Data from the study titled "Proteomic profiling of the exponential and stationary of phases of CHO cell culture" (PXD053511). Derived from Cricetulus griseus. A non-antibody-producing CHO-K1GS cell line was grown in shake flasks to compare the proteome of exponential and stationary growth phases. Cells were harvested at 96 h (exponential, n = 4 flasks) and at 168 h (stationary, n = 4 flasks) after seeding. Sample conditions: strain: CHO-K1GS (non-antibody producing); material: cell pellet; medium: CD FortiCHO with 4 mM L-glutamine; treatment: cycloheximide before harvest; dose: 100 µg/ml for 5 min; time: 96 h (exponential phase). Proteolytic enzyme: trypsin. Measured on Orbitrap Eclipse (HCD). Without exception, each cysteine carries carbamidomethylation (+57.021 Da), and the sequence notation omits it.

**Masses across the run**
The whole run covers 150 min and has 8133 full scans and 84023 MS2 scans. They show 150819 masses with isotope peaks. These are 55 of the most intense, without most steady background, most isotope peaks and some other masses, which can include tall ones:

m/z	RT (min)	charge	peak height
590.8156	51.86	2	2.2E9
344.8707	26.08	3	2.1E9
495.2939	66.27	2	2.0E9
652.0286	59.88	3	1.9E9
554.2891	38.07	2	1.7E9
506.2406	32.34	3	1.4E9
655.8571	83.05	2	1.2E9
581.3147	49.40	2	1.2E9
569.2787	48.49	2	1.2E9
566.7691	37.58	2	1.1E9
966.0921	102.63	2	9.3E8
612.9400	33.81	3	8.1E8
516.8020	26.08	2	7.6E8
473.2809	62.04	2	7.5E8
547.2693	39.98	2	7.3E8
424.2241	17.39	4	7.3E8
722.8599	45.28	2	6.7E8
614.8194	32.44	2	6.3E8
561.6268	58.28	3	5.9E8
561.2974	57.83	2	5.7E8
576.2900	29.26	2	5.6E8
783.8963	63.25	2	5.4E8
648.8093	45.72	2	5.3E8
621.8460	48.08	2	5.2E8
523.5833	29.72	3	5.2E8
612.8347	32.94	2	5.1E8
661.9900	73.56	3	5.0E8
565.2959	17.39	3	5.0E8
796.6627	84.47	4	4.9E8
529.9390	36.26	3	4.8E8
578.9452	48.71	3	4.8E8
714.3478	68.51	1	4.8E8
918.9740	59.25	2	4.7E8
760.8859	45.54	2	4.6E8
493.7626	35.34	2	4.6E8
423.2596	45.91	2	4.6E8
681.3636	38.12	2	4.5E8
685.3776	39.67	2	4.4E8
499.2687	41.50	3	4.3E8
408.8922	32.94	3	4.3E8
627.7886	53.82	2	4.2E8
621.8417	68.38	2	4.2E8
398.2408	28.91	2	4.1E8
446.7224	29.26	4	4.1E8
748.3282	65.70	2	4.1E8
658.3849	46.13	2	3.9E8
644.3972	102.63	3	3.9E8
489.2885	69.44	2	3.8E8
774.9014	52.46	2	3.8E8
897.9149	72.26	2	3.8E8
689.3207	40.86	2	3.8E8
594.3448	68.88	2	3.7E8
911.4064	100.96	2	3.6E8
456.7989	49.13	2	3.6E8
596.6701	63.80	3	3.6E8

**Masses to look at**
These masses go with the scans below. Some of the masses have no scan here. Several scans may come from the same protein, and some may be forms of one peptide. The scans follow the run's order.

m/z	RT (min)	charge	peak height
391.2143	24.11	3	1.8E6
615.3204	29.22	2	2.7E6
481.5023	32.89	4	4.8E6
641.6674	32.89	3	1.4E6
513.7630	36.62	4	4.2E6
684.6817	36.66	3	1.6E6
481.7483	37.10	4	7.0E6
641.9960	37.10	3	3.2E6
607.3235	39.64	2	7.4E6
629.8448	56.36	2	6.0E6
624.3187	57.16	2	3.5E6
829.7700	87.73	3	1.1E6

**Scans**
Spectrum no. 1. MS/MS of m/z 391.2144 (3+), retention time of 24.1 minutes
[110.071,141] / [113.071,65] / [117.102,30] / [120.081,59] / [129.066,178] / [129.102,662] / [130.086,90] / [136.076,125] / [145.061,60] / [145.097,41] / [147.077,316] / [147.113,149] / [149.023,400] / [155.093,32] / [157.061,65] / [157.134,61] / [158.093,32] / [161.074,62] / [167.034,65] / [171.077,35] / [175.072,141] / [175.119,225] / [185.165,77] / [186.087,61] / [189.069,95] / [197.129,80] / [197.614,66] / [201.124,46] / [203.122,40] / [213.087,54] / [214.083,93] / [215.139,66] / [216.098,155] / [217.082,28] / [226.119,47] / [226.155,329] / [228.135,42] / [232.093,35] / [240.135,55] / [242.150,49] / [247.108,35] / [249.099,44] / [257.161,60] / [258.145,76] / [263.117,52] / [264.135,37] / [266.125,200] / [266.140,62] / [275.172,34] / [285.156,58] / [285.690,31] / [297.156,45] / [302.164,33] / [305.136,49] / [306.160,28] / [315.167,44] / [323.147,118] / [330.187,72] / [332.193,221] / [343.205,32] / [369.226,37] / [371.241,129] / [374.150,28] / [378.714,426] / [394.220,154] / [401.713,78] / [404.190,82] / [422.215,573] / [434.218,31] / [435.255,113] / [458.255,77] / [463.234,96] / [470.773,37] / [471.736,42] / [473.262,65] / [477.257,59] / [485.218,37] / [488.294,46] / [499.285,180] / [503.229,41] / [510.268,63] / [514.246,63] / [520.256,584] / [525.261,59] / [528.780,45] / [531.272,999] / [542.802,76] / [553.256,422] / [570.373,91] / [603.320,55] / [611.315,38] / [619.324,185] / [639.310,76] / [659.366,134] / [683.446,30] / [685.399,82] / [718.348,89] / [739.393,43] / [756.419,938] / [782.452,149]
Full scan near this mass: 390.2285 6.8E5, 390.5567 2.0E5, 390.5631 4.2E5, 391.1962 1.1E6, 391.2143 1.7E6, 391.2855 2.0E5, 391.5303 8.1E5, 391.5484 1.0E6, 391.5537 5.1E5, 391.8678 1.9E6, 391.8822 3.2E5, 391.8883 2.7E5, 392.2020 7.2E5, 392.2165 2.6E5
Annotation:
* 175.119 = y1
* 306.160 = y2
* 434.218 = y3
* 531.272 = y4
* 266.140 = y4(2+)
* 659.366 = y5
* 330.187 = y5(2+)
* 756.419 = y6
* 378.714 = y6(2+)
* 435.255 = y7(2+)
* 470.773 = y8(2+)
* 499.285 = y9(2+)
* 542.802 = y10(2+)
* 175.072 = b2
* 232.093 = b3
* 158.093 = y1-NH3
* 514.246 = y4-NH3
* 739.393 = y6-NH3
* 157.061 = b2-H2O
* 214.083 = b3-H2O
* 147.077 = a2
* 216.098 = int SGA
* 242.150 = int GAL
Proposed sequence: SSGALPKPQMR
Certainty: 0.99
Other candidates: none found
Source protein: Cytochrome c oxidase subunit 6C (LOC103161269, A0A8C2LBE9)

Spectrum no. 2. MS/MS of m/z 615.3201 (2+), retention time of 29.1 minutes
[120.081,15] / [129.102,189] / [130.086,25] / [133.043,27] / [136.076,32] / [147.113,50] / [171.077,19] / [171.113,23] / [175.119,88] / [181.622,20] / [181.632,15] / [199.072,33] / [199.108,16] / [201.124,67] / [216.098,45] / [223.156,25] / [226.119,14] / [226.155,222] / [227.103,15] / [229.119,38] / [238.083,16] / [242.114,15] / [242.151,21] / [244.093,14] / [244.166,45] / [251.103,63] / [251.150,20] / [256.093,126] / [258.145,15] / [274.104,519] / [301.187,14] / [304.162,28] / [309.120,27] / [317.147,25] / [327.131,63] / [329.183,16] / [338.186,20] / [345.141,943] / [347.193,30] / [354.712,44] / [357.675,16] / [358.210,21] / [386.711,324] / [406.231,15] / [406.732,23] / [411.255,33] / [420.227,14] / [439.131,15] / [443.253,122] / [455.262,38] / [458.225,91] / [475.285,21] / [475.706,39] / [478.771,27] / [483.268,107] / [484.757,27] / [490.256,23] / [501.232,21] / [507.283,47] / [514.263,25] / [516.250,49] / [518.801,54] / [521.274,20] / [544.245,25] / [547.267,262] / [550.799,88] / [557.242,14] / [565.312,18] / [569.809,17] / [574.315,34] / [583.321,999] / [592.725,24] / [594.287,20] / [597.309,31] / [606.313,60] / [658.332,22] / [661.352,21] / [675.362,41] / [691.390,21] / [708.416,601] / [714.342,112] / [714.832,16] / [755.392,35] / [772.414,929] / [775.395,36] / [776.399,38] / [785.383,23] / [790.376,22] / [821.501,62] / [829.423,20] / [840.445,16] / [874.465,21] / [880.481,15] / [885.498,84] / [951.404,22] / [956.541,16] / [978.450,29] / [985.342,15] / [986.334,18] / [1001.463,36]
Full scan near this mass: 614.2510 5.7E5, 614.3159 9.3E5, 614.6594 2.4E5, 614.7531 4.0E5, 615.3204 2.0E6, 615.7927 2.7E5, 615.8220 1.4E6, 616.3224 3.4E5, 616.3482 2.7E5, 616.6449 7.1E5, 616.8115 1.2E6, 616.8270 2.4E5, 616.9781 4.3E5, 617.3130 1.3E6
Annotation:
* 175.119 = y1
* 547.267 = y4
* 675.362 = y5
* 338.186 = y5(2+)
* 772.414 = y6
* 386.711 = y6(2+)
* 885.498 = y7
* 443.253 = y7(2+)
* 956.541 = y8
* 478.771 = y8(2+)
* 507.283 = y9(2+)
* 550.799 = y10(2+)
* 274.104 = b3
* 345.141 = b4
* 458.225 = b5
* 483.268 = y4-CH4SO
* 658.332 = y5-NH3
* 708.416 = y6-CH4SO
* 755.392 = y6-NH3
* 354.712 = y6-CH4SO(2+)
* 821.501 = y7-CH4SO
* 411.255 = y7-CH4SO(2+)
* 475.285 = y9-CH4SO(2+)
* 518.801 = y10-CH4SO(2+)
* 199.072 = b2-H2O
* 256.093 = b3-H2O
* 327.131 = b4-H2O
* 317.147 = a4
* 583.321 = precursor-CH4SO(2+)
* 606.313 = precursor-H2O(2+)
* 216.098 = int SGA
* 226.119 = int PQ
* 226.155 = int PK
* 242.151 = int GAL
* 329.183 = int SGAL
Proposed sequence: [+42.0106]-SSGALPKPQM[+15.9949]R
Certainty: 0.99
Other candidates: none found
Source protein: Cytochrome c oxidase subunit 6C (LOC103161269, A0A8C2LBE9)

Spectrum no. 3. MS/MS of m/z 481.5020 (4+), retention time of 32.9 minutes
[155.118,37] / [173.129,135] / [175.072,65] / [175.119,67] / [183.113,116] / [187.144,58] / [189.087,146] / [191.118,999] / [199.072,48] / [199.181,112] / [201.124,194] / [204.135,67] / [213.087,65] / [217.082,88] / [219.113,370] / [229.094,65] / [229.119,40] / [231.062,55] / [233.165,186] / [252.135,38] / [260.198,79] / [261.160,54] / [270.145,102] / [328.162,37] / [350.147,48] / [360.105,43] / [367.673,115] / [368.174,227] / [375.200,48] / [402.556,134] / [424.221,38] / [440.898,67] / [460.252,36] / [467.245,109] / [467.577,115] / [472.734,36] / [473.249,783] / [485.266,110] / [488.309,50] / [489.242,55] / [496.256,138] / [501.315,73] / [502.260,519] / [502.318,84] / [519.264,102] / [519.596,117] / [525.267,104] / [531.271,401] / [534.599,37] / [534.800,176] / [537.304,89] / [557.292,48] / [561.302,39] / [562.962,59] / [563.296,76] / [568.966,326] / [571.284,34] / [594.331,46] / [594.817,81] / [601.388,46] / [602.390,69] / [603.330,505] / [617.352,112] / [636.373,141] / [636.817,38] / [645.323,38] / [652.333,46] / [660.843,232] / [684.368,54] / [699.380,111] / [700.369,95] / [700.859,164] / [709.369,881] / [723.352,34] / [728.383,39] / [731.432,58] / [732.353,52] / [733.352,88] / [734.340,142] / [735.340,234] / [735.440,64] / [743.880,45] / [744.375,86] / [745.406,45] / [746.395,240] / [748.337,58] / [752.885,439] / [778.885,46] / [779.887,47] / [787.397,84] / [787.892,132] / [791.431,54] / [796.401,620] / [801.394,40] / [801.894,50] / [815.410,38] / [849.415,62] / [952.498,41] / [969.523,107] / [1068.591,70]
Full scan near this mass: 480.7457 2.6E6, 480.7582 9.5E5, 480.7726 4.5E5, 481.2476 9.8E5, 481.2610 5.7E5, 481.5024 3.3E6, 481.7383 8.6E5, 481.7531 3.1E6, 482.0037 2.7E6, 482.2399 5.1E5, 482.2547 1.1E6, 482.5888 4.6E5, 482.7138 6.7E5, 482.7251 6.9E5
Annotation:
* 204.135 = y2
* 375.200 = y4
* 489.242 = y5
* 699.380 = y7
* 969.523 = y9
* 485.266 = y9(2+)
* 1068.591 = y10
* 534.800 = y10(2+)
* 603.330 = y11(2+)
* 402.556 = y11(3+)
* 660.843 = y12(2+)
* 440.898 = y12(3+)
* 709.369 = y13(2+)
* 473.249 = y13(3+)
* 752.885 = y14(2+)
* 502.260 = y14(3+)
* 796.401 = y15(2+)
* 531.271 = y15(3+)
* 568.966 = y16(3+)
* 219.113 = b2
* 952.498 = y9-NH3
* 594.817 = y11-NH3(2+)
* 700.369 = y13-H2O(2+)
* 700.859 = y13-NH3(2+)
* 743.880 = y14-H2O(2+)
* 744.375 = y14-NH3(2+)
* 787.397 = y15-H2O(2+)
* 787.892 = y15-NH3(2+)
* 652.333 = b12-H2O(2+)
* 191.118 = a2
* 173.129 = int LS-CO
* 175.072 = int SS
* 183.113 = int LS-H2O
* 201.124 = int LS
* 213.087 = int PD
* 233.165 = int FL-CO
* 261.160 = int FL
* 350.147 = int PDH
* 496.256 = int PINGN
Proposed sequence: AFLSSPDHVNRPINGNGK
Certainty: 0.99
Other candidates: none found
Source protein: Glutathione S-transferase (Gstp1, A0A8C2MT86)
Probably mixed in: NNVVINYK, 2+, precursor 482.27. Ions: b2 229.094, b3 328.162, y3 424.221, y4 537.304, y5 636.373, y6 735.440

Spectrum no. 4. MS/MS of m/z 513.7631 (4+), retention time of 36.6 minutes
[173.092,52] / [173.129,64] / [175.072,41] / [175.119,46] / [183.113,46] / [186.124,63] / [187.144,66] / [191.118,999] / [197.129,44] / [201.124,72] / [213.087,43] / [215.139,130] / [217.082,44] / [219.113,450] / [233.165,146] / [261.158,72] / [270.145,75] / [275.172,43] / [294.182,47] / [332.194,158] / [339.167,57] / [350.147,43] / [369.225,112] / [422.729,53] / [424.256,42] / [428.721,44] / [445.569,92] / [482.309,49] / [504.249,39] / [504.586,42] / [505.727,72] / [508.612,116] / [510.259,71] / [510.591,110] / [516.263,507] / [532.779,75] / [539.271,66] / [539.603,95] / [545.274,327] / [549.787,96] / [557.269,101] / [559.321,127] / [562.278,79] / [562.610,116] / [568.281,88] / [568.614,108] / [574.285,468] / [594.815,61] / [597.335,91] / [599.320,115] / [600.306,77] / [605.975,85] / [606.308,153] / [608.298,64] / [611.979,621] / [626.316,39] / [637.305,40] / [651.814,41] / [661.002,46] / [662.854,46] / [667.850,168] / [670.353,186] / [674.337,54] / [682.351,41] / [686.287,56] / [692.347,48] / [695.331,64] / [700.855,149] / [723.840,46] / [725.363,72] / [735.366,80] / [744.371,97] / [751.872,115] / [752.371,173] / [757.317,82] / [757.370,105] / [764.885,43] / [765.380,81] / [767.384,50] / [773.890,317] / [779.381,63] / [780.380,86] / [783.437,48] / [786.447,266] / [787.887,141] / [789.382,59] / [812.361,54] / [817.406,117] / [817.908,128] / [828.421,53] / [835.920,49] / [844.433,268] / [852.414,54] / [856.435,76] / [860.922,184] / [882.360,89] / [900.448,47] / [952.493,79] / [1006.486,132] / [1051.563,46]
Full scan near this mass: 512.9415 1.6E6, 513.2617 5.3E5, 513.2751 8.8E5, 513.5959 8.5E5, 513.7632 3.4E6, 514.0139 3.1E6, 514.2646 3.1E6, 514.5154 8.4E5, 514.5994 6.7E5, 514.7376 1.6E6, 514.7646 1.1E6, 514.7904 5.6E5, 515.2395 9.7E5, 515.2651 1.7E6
Annotation:
* 275.172 = y2
* 828.421 = y8
* 549.787 = y10(2+)
* 599.320 = y11(2+)
* 667.850 = y12(2+)
* 445.569 = y12(3+)
* 725.363 = y13(2+)
* 773.890 = y14(2+)
* 516.263 = y14(3+)
* 817.406 = y15(2+)
* 545.274 = y15(3+)
* 611.979 = y17(3+)
* 661.002 = y18(3+)
* 219.113 = b2
* 332.194 = b3
* 860.922 = b16(2+)
* 574.285 = b16(3+)
* 764.885 = y14-H2O(2+)
* 765.380 = y14-NH3(2+)
* 852.414 = b16-NH3(2+)
* 191.118 = a2
* 173.129 = int LS-CO
* 175.072 = int SS
* 183.113 = int LS-H2O
* 186.124 = int GK
* 201.124 = int LS
* 213.087 = int PD
* 233.165 = int FL-CO
* 261.158 = int FL
* 350.147 = int PDH
* 817.908 = y15(2+) iso1
Proposed sequence: AFLSSPDHVNRPINGN[+0.9840]GKQ
Certainty: 0.50
Other candidates: AFLSSPDHVNRPIN[+0.9840]GNGKQ - 0.45
The peaks do not settle the modification site.
Source protein: Glutathione S-transferase (Gstp1, A0A8C2MT86)

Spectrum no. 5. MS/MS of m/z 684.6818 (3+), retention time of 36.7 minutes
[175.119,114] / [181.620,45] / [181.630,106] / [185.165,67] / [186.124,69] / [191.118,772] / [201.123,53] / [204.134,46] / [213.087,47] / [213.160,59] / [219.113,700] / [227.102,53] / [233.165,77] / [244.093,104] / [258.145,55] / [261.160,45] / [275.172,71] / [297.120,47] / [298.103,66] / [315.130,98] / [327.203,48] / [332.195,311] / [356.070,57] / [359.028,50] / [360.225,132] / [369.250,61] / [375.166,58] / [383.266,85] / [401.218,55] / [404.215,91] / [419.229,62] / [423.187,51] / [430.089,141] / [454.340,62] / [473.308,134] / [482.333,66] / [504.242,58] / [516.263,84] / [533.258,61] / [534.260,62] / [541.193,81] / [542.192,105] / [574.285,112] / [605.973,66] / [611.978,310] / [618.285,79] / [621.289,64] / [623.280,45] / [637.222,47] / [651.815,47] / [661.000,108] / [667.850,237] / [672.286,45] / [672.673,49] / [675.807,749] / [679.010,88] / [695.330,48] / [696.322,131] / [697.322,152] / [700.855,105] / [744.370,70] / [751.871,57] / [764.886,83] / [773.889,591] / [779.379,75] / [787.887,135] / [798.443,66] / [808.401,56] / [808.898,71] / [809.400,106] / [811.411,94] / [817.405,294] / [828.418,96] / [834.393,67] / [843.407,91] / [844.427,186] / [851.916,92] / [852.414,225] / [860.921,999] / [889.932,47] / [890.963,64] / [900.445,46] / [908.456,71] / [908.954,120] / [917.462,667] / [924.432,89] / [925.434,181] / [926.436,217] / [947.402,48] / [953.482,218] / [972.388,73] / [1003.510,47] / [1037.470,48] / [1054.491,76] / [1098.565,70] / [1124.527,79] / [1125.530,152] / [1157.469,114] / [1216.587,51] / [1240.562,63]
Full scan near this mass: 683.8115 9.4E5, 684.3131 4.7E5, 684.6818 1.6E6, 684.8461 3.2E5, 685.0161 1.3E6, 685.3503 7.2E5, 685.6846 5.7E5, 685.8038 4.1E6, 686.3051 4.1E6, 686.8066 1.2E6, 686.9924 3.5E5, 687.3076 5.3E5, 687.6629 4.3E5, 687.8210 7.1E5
Against scan 3, the neutral mass is about 129.04 Da heavier. Shared peaks include scan 3's b2. Shifted by that mass, divided by the ion's charge: scan 3's y4 to 504.242 (y5 here), y5 to 618.285 (y6 here), y7 to 828.418 (y8 here), y9 to 1098.565 (y10 here), y11(2+) to 667.850 (y12(2+) here).
Annotation:
* 275.172 = y2
* 504.242 = y5
* 618.285 = y6
* 828.418 = y8
* 1098.565 = y10
* 667.850 = y12(2+)
* 773.889 = y14(2+)
* 817.405 = y15(2+)
* 574.285 = y16(3+)
* 917.462 = y17(2+)
* 611.978 = y17(3+)
* 661.000 = y18(3+)
* 219.113 = b2
* 332.195 = b3
* 419.229 = b4
* 860.921 = b16(2+)
* 953.482 = b18(2+)
* 258.145 = y2-NH3
* 764.886 = y14-H2O(2+)
* 808.401 = y15-H2O(2+)
* 808.898 = y15-NH3(2+)
* 908.456 = y17-H2O(2+)
* 908.954 = y17-NH3(2+)
* 401.218 = b4-H2O
* 851.916 = b16-H2O(2+)
* 852.414 = b16-NH3(2+)
* 191.118 = a2
* 679.010 = precursor-NH3(3+)
* 186.124 = int GK
* 201.123 = int LS
* 213.087 = int PD
* 233.165 = int FL-CO
* 261.160 = int FL
* 809.400 = y15-NH3(2+) iso1
Proposed sequence: AFLSSPDHVNRPINGN[+0.9840]GKQ
Certainty: 0.90
Other candidates: none found
Source protein: Glutathione S-transferase (Gstp1, A0A8C2MT86)

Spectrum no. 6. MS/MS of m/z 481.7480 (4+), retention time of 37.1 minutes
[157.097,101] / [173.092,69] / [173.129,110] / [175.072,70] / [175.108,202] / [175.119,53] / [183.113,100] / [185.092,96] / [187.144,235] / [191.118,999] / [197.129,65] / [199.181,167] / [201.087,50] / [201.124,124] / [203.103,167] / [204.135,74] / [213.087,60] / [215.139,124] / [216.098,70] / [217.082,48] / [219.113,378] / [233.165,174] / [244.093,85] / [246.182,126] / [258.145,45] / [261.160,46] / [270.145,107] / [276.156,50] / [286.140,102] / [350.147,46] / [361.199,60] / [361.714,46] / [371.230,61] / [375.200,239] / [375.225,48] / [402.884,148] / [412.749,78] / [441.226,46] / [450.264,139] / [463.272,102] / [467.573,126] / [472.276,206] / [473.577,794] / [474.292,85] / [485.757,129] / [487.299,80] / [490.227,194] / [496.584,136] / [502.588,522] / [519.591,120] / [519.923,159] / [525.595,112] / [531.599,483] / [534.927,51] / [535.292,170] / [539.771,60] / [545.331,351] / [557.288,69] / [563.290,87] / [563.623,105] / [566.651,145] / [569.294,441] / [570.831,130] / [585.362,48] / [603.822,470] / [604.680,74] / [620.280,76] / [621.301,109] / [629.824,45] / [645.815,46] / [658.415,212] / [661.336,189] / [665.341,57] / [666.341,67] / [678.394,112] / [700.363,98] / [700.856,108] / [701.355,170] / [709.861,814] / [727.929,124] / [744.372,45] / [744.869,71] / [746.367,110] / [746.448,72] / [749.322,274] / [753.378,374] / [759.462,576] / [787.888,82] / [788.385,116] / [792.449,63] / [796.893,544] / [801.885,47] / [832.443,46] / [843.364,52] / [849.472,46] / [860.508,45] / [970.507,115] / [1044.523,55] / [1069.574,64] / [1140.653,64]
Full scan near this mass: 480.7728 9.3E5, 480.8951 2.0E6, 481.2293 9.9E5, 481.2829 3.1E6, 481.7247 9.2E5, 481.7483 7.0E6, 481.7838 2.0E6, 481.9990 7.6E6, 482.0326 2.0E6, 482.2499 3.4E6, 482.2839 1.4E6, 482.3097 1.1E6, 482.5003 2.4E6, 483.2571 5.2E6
Relative to scan 3, this peptide measures about 0.98 Da heavier. Shared peaks include that scan's b2, y2 and y4. Moved by the same mass, divided by the ion's charge: that scan's y5 to 490.227, y7 to 700.363, y9 to 970.507, y9(2+) to 485.757, y10 to 1069.574.
Annotation:
* 204.135 = y2
* 375.200 = y4
* 490.227 = y5
* 700.363 = y7
* 970.507 = y9
* 485.757 = y9(2+)
* 1069.574 = y10
* 535.292 = y10(2+)
* 603.822 = y11(2+)
* 402.884 = y11(3+)
* 709.861 = y13(2+)
* 473.577 = y13(3+)
* 753.378 = y14(2+)
* 502.588 = y14(3+)
* 796.893 = y15(2+)
* 531.599 = y15(3+)
* 569.294 = y16(3+)
* 219.113 = b2
* 661.336 = b12(2+)
* 441.226 = b12(3+)
* 700.856 = y13-H2O(2+)
* 701.355 = y13-NH3(2+)
* 744.372 = y14-H2O(2+)
* 744.869 = y14-NH3(2+)
* 787.888 = y15-H2O(2+)
* 788.385 = y15-NH3(2+)
* 191.118 = a2
* 157.097 = int SP-CO
* 173.129 = int LS-CO
* 175.072 = int SS
* 183.113 = int LS-H2O
* 185.092 = int SP
* 201.124 = int LS
* 213.087 = int PD
* 233.165 = int FL-CO
* 261.160 = int FL
* 286.140 = int IN[+0.9840]G
* 350.147 = int PDH
Proposed sequence: AFLSSPDHVNRPIN[+0.9840]GNGK
Certainty: 0.95
Other candidates: none found
Source protein: Glutathione S-transferase (Gstp1, A0A8C2MT86)

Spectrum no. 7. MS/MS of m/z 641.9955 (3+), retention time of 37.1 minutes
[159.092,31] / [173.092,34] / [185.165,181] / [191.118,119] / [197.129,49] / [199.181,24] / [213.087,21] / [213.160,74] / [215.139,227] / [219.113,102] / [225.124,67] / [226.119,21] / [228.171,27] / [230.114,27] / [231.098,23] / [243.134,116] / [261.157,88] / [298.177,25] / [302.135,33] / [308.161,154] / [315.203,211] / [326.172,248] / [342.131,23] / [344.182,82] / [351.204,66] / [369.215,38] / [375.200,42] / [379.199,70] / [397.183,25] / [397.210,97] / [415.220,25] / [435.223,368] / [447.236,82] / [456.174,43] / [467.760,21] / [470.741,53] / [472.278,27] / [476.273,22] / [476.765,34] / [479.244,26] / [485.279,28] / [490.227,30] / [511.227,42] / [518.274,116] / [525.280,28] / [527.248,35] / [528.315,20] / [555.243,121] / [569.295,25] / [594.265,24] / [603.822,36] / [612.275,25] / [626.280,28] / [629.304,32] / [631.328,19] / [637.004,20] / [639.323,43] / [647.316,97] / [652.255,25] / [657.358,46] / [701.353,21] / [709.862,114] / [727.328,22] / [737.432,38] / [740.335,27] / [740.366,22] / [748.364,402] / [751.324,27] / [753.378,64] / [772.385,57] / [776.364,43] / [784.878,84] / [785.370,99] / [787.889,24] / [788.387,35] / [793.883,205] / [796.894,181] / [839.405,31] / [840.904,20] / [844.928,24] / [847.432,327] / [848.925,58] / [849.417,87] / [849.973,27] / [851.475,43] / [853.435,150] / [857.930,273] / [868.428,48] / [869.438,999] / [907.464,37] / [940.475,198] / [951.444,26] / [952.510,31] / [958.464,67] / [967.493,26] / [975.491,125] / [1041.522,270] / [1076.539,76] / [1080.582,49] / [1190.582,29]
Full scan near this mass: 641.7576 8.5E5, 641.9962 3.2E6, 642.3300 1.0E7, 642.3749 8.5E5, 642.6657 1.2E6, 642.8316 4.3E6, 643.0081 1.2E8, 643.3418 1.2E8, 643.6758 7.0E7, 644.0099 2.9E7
Same neutral mass as scan 6, at another charge and at about the same time. Recurring here: that scan's b2, y4, y5, y11(2+), y13(2+), y14(2+), y15(2+) and y16(3+).
Annotation:
* 375.200 = y4
* 490.227 = y5
* 603.822 = y11(2+)
* 709.862 = y13(2+)
* 753.378 = y14(2+)
* 796.894 = y15(2+)
* 853.435 = y16(2+)
* 569.295 = y16(3+)
* 219.113 = b2
* 701.353 = y13-NH3(2+)
* 787.889 = y15-H2O(2+)
* 788.387 = y15-NH3(2+)
* 844.928 = y16-NH3(2+)
* 191.118 = a2
Proposed sequence: AFLSSPDHVNRPIN[+0.9840]GNGK
Certainty: 0.80
Other candidates: none found
Source protein: Glutathione S-transferase (Gstp1, A0A8C2MT86), if the peptide is right

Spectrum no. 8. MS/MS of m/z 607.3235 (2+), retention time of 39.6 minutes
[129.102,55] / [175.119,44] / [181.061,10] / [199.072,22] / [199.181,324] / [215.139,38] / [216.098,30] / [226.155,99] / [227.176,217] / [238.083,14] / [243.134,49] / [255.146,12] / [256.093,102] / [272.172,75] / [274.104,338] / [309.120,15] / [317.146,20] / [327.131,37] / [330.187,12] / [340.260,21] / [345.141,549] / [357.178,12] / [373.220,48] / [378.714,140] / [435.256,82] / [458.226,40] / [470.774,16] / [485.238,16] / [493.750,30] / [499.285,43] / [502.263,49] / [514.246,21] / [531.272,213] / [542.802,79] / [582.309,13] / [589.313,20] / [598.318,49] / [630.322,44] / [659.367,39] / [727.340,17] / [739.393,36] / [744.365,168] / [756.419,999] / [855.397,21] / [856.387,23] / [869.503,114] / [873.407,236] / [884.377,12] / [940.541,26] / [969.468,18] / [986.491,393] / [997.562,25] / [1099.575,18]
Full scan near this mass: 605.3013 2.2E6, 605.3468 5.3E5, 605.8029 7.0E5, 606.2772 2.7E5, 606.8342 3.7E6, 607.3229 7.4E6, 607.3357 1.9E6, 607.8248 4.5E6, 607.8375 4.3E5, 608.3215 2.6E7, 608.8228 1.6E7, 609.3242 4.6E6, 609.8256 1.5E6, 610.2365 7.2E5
Compared with scan 2, the neutral mass is about 15.99 Da lighter. The peaks in common include scan 2's b3, b4, b5 and y1. Moved by the same mass, divided by the ion's charge: that scan's y4 to 531.272, y5 to 659.367, y5(2+) to 330.187, y6 to 756.419, y6(2+) to 378.714.
Annotation:
* 175.119 = y1
* 531.272 = y4
* 659.367 = y5
* 330.187 = y5(2+)
* 756.419 = y6
* 378.714 = y6(2+)
* 869.503 = y7
* 435.256 = y7(2+)
* 940.541 = y8
* 470.774 = y8(2+)
* 997.562 = y9
* 499.285 = y9(2+)
* 542.802 = y10(2+)
* 274.104 = b3
* 345.141 = b4
* 458.226 = b5
* 514.246 = y4-NH3
* 739.393 = y6-NH3
* 199.072 = b2-H2O
* 256.093 = b3-H2O
* 327.131 = b4-H2O
* 317.146 = a4
* 598.318 = precursor-H2O(2+)
* 216.098 = int SGA
* 226.155 = int PK
* 582.309 = int PKPQM
Proposed sequence: [+42.0106]-SSGALPKPQMR
Certainty: 0.99
Other candidates: none found
Source protein: Cytochrome c oxidase subunit 6C (LOC103161269, A0A8C2LBE9)
Probably mixed in: LIIENQETPR, 2+, precursor 606.83. Ions: b2 227.176, y2 272.172, b3 340.260, y3 373.220, y4 502.263, y5 630.322, y6 744.365, y7 873.407, y8 986.491, y9 1099.575

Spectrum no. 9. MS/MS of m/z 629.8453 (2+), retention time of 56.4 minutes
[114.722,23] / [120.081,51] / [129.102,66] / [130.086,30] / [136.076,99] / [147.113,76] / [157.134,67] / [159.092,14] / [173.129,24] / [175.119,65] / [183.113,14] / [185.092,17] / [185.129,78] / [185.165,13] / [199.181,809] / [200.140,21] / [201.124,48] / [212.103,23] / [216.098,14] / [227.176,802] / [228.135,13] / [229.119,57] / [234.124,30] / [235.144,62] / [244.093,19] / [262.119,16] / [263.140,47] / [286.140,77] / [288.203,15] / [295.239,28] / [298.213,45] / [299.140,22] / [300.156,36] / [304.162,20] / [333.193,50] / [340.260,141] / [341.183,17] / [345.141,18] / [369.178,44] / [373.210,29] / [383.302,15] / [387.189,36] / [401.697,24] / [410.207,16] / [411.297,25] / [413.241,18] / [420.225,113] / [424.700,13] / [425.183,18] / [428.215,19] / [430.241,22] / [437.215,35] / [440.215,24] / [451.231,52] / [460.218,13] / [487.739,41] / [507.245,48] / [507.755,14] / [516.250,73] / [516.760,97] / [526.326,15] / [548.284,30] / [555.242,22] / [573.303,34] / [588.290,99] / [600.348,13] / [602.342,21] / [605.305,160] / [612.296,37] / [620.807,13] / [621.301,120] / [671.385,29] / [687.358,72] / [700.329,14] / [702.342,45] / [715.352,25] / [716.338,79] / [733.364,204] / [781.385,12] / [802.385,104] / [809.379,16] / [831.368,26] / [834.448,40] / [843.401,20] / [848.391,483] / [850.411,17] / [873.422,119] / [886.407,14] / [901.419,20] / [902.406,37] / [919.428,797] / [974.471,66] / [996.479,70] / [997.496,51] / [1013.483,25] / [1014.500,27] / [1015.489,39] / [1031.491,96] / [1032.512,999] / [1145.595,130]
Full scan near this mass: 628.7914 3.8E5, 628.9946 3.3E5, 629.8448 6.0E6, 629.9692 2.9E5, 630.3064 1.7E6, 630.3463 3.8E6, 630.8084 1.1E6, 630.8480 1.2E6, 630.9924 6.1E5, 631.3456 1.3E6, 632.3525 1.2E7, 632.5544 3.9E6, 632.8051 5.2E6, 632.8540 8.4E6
Annotation:
* 147.113 = y1
* 333.193 = y2
* 420.225 = y3
* 548.284 = y4
* 605.305 = y5
* 733.364 = y6
* 848.391 = y7
* 424.700 = y7(2+)
* 919.428 = y8
* 460.218 = y8(2+)
* 1032.512 = y9
* 516.760 = y9(2+)
* 1145.595 = y10
* 573.303 = y10(2+)
* 227.176 = b2
* 340.260 = b3
* 411.297 = b4
* 526.326 = b5
* 129.102 = y1-H2O
* 130.086 = y1-NH3
* 715.352 = y6-H2O
* 716.338 = y6-NH3
* 831.368 = y7-NH3
* 901.419 = y8-H2O
* 902.406 = y8-NH3
* 1014.500 = y9-H2O
* 1015.489 = y9-NH3
* 507.755 = y9-H2O(2+)
* 199.181 = a2
* 383.302 = a4
* 157.134 = int LA-CO
* 185.129 = int LA
* 216.098 = int QS
* 244.093 = int DQ
* 298.213 = int LLA
* 300.156 = int LAD
* 413.241 = int LLAD
* 428.215 = int LADQ
* 159.092 = imm(W)
Proposed sequence: ILLADQGQSWK
Certainty: 0.99
Other candidates: none found
Source protein: Glutathione S-transferase (Gstp1, A0A8C2MT86)
Probably mixed in: NFYYAAVPSAR, 2+, precursor 629.82. Ions: y1 175.119, b2 262.119, b3 425.183, y4 430.241, y6 600.348, y7 671.385, y8 834.448

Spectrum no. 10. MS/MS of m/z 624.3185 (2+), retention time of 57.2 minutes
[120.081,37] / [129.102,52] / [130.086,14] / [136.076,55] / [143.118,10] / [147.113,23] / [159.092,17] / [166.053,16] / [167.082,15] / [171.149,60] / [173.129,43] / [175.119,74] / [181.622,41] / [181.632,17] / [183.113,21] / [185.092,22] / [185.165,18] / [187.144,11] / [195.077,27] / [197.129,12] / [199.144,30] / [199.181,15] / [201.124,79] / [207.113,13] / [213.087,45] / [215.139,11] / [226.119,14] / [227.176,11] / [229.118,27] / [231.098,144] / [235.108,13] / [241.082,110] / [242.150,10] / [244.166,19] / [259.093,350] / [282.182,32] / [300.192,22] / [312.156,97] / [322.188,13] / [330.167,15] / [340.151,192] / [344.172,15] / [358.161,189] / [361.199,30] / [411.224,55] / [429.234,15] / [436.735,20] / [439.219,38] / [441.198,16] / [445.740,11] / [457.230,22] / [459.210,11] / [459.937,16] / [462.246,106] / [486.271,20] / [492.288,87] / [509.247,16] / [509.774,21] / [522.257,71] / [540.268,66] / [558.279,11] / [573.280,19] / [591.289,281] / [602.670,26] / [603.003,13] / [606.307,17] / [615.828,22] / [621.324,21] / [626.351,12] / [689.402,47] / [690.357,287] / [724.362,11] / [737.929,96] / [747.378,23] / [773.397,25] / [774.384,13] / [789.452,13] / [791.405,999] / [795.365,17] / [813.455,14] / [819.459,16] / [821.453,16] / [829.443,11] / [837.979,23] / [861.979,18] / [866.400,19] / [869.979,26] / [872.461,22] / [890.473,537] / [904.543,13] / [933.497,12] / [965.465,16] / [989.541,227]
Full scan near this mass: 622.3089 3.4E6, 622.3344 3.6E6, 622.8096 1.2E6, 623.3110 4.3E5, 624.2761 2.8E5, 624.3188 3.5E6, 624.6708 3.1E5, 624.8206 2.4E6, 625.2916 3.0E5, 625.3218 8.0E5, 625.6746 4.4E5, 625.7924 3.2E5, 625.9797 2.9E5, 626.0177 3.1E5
Annotation:
* 175.119 = y1
* 361.199 = y2
* 462.246 = y3
* 591.289 = y4
* 690.357 = y5
* 791.405 = y6
* 890.473 = y7
* 445.740 = y7(2+)
* 989.541 = y8
* 259.093 = b2
* 358.161 = b3
* 457.230 = b4
* 558.279 = b5
* 344.172 = y2-NH3
* 573.280 = y4-H2O
* 773.397 = y6-H2O
* 774.384 = y6-NH3
* 872.461 = y7-H2O
* 436.735 = y7-H2O(2+)
* 486.271 = y8-H2O(2+)
* 241.082 = b2-H2O
* 340.151 = b3-H2O
* 439.219 = b4-H2O
* 540.268 = b5-H2O
* 231.098 = a2
* 330.167 = a3
* 429.234 = a4
* 171.149 = int VV-CO
* 173.129 = int VT-CO
* 183.113 = int VT-H2O
* 199.144 = int VV
* 201.124 = int VT
* 229.118 = int EV
* 282.182 = int VVT-H2O
* 300.192 = int VVT
* 159.092 = imm(W)
Proposed sequence: EEVVTVETWR
Certainty: 0.99
Other candidates: none found
Source protein: Glutathione S-transferase (Gstp1, A0A8C2MT86)

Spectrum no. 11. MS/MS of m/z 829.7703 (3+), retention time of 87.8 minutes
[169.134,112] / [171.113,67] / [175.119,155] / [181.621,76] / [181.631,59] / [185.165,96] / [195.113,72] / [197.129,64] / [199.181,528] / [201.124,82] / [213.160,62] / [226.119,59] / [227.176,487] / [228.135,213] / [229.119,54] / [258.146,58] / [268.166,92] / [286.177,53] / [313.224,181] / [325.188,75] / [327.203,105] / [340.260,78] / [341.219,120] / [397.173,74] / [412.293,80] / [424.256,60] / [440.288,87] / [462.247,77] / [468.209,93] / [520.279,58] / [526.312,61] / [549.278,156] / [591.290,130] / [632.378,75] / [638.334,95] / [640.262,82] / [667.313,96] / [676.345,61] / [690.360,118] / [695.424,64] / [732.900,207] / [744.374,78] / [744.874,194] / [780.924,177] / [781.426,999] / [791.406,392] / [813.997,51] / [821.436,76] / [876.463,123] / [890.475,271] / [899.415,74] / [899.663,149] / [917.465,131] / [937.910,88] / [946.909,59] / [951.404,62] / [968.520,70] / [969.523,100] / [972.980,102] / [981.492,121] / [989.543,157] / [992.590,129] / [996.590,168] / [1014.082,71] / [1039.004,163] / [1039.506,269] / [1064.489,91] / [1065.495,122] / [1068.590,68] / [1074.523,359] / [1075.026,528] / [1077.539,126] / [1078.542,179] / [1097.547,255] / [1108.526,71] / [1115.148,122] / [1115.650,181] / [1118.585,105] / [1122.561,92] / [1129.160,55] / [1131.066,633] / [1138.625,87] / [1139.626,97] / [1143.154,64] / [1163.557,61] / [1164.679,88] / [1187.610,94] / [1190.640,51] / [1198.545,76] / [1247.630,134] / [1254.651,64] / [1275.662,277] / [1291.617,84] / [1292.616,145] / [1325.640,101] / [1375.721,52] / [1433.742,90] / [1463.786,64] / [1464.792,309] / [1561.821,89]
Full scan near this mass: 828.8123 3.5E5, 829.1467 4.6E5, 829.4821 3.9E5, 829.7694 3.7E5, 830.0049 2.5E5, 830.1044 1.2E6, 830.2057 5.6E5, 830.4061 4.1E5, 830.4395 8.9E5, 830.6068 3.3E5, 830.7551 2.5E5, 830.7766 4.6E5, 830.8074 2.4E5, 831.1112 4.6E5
Compared with scan 9, the neutral mass is about 1228.61 Da heavier. Recurring here: that scan's b2 and b3. Shifted by that mass, divided by the ion's charge: scan 9's y1 to 1375.721 (y11 here), y7(2+) to 1039.004 (y17(2+) here), y8(2+) to 1074.523 (y18(2+) here), y9(2+) to 1131.066 (y19(2+) here), y10(2+) to 1187.610 (y20(2+) here).
Annotation:
* 175.119 = y1
* 462.247 = y3
* 591.290 = y4
* 690.360 = y5
* 791.406 = y6
* 890.475 = y7
* 989.543 = y8
* 1118.585 = y9
* 1247.630 = y10
* 1375.721 = y11
* 917.465 = y15(2+)
* 981.492 = y16(2+)
* 1039.004 = y17(2+)
* 1074.523 = y18(2+)
* 1131.066 = y19(2+)
* 1187.610 = y20(2+)
* 227.176 = b2
* 340.260 = b3
* 972.980 = y16-NH3(2+)
* 1122.561 = y19-NH3(2+)
* 199.181 = a2
* 1039.506 = y17(2+) iso1
* 1075.026 = y18(2+) iso1
Proposed sequence: ILLADQGQSWKEEVVTVETWR
Certainty: 0.99
Other candidates: none found
Source protein: Glutathione S-transferase (Gstp1, A0A8C2MT86)

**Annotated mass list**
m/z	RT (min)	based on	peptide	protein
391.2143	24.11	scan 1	SSGALPKPQMR	Cytochrome c oxidase subunit 6C (A0A8C2LBE9)
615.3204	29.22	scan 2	[+42.0106]-SSGALPKPQM[+15.9949]R	Cytochrome c oxidase subunit 6C (A0A8C2LBE9)
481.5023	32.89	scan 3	AFLSSPDHVNRPINGNGK	Gstp1
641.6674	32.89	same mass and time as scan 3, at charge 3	AFLSSPDHVNRPINGNGK	Gstp1
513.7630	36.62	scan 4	AFLSSPDHVNRPINGN[+0.9840]GKQ (site uncertain)	Gstp1
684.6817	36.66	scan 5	AFLSSPDHVNRPINGN[+0.9840]GKQ	Gstp1
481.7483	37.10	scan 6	AFLSSPDHVNRPIN[+0.9840]GNGK	Gstp1
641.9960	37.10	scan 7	AFLSSPDHVNRPIN[+0.9840]GNGK (uncertain)	Gstp1, if the peptide is right
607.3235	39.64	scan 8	[+42.0106]-SSGALPKPQMR	Cytochrome c oxidase subunit 6C (A0A8C2LBE9)
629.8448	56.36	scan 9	ILLADQGQSWK	Gstp1
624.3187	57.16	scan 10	EEVVTVETWR	Gstp1
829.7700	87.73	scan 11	ILLADQGQSWKEEVVTVETWR	Gstp1

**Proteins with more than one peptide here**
- Scans 3, 4, 5, 6, 9, 10 and 11: 5 peptides of Glutathione S-transferase (Gstp1, A0A8C2MT86). These scans cover residues 20-40 and 192-210 of its 210 residues. Scan 7 may belong here too.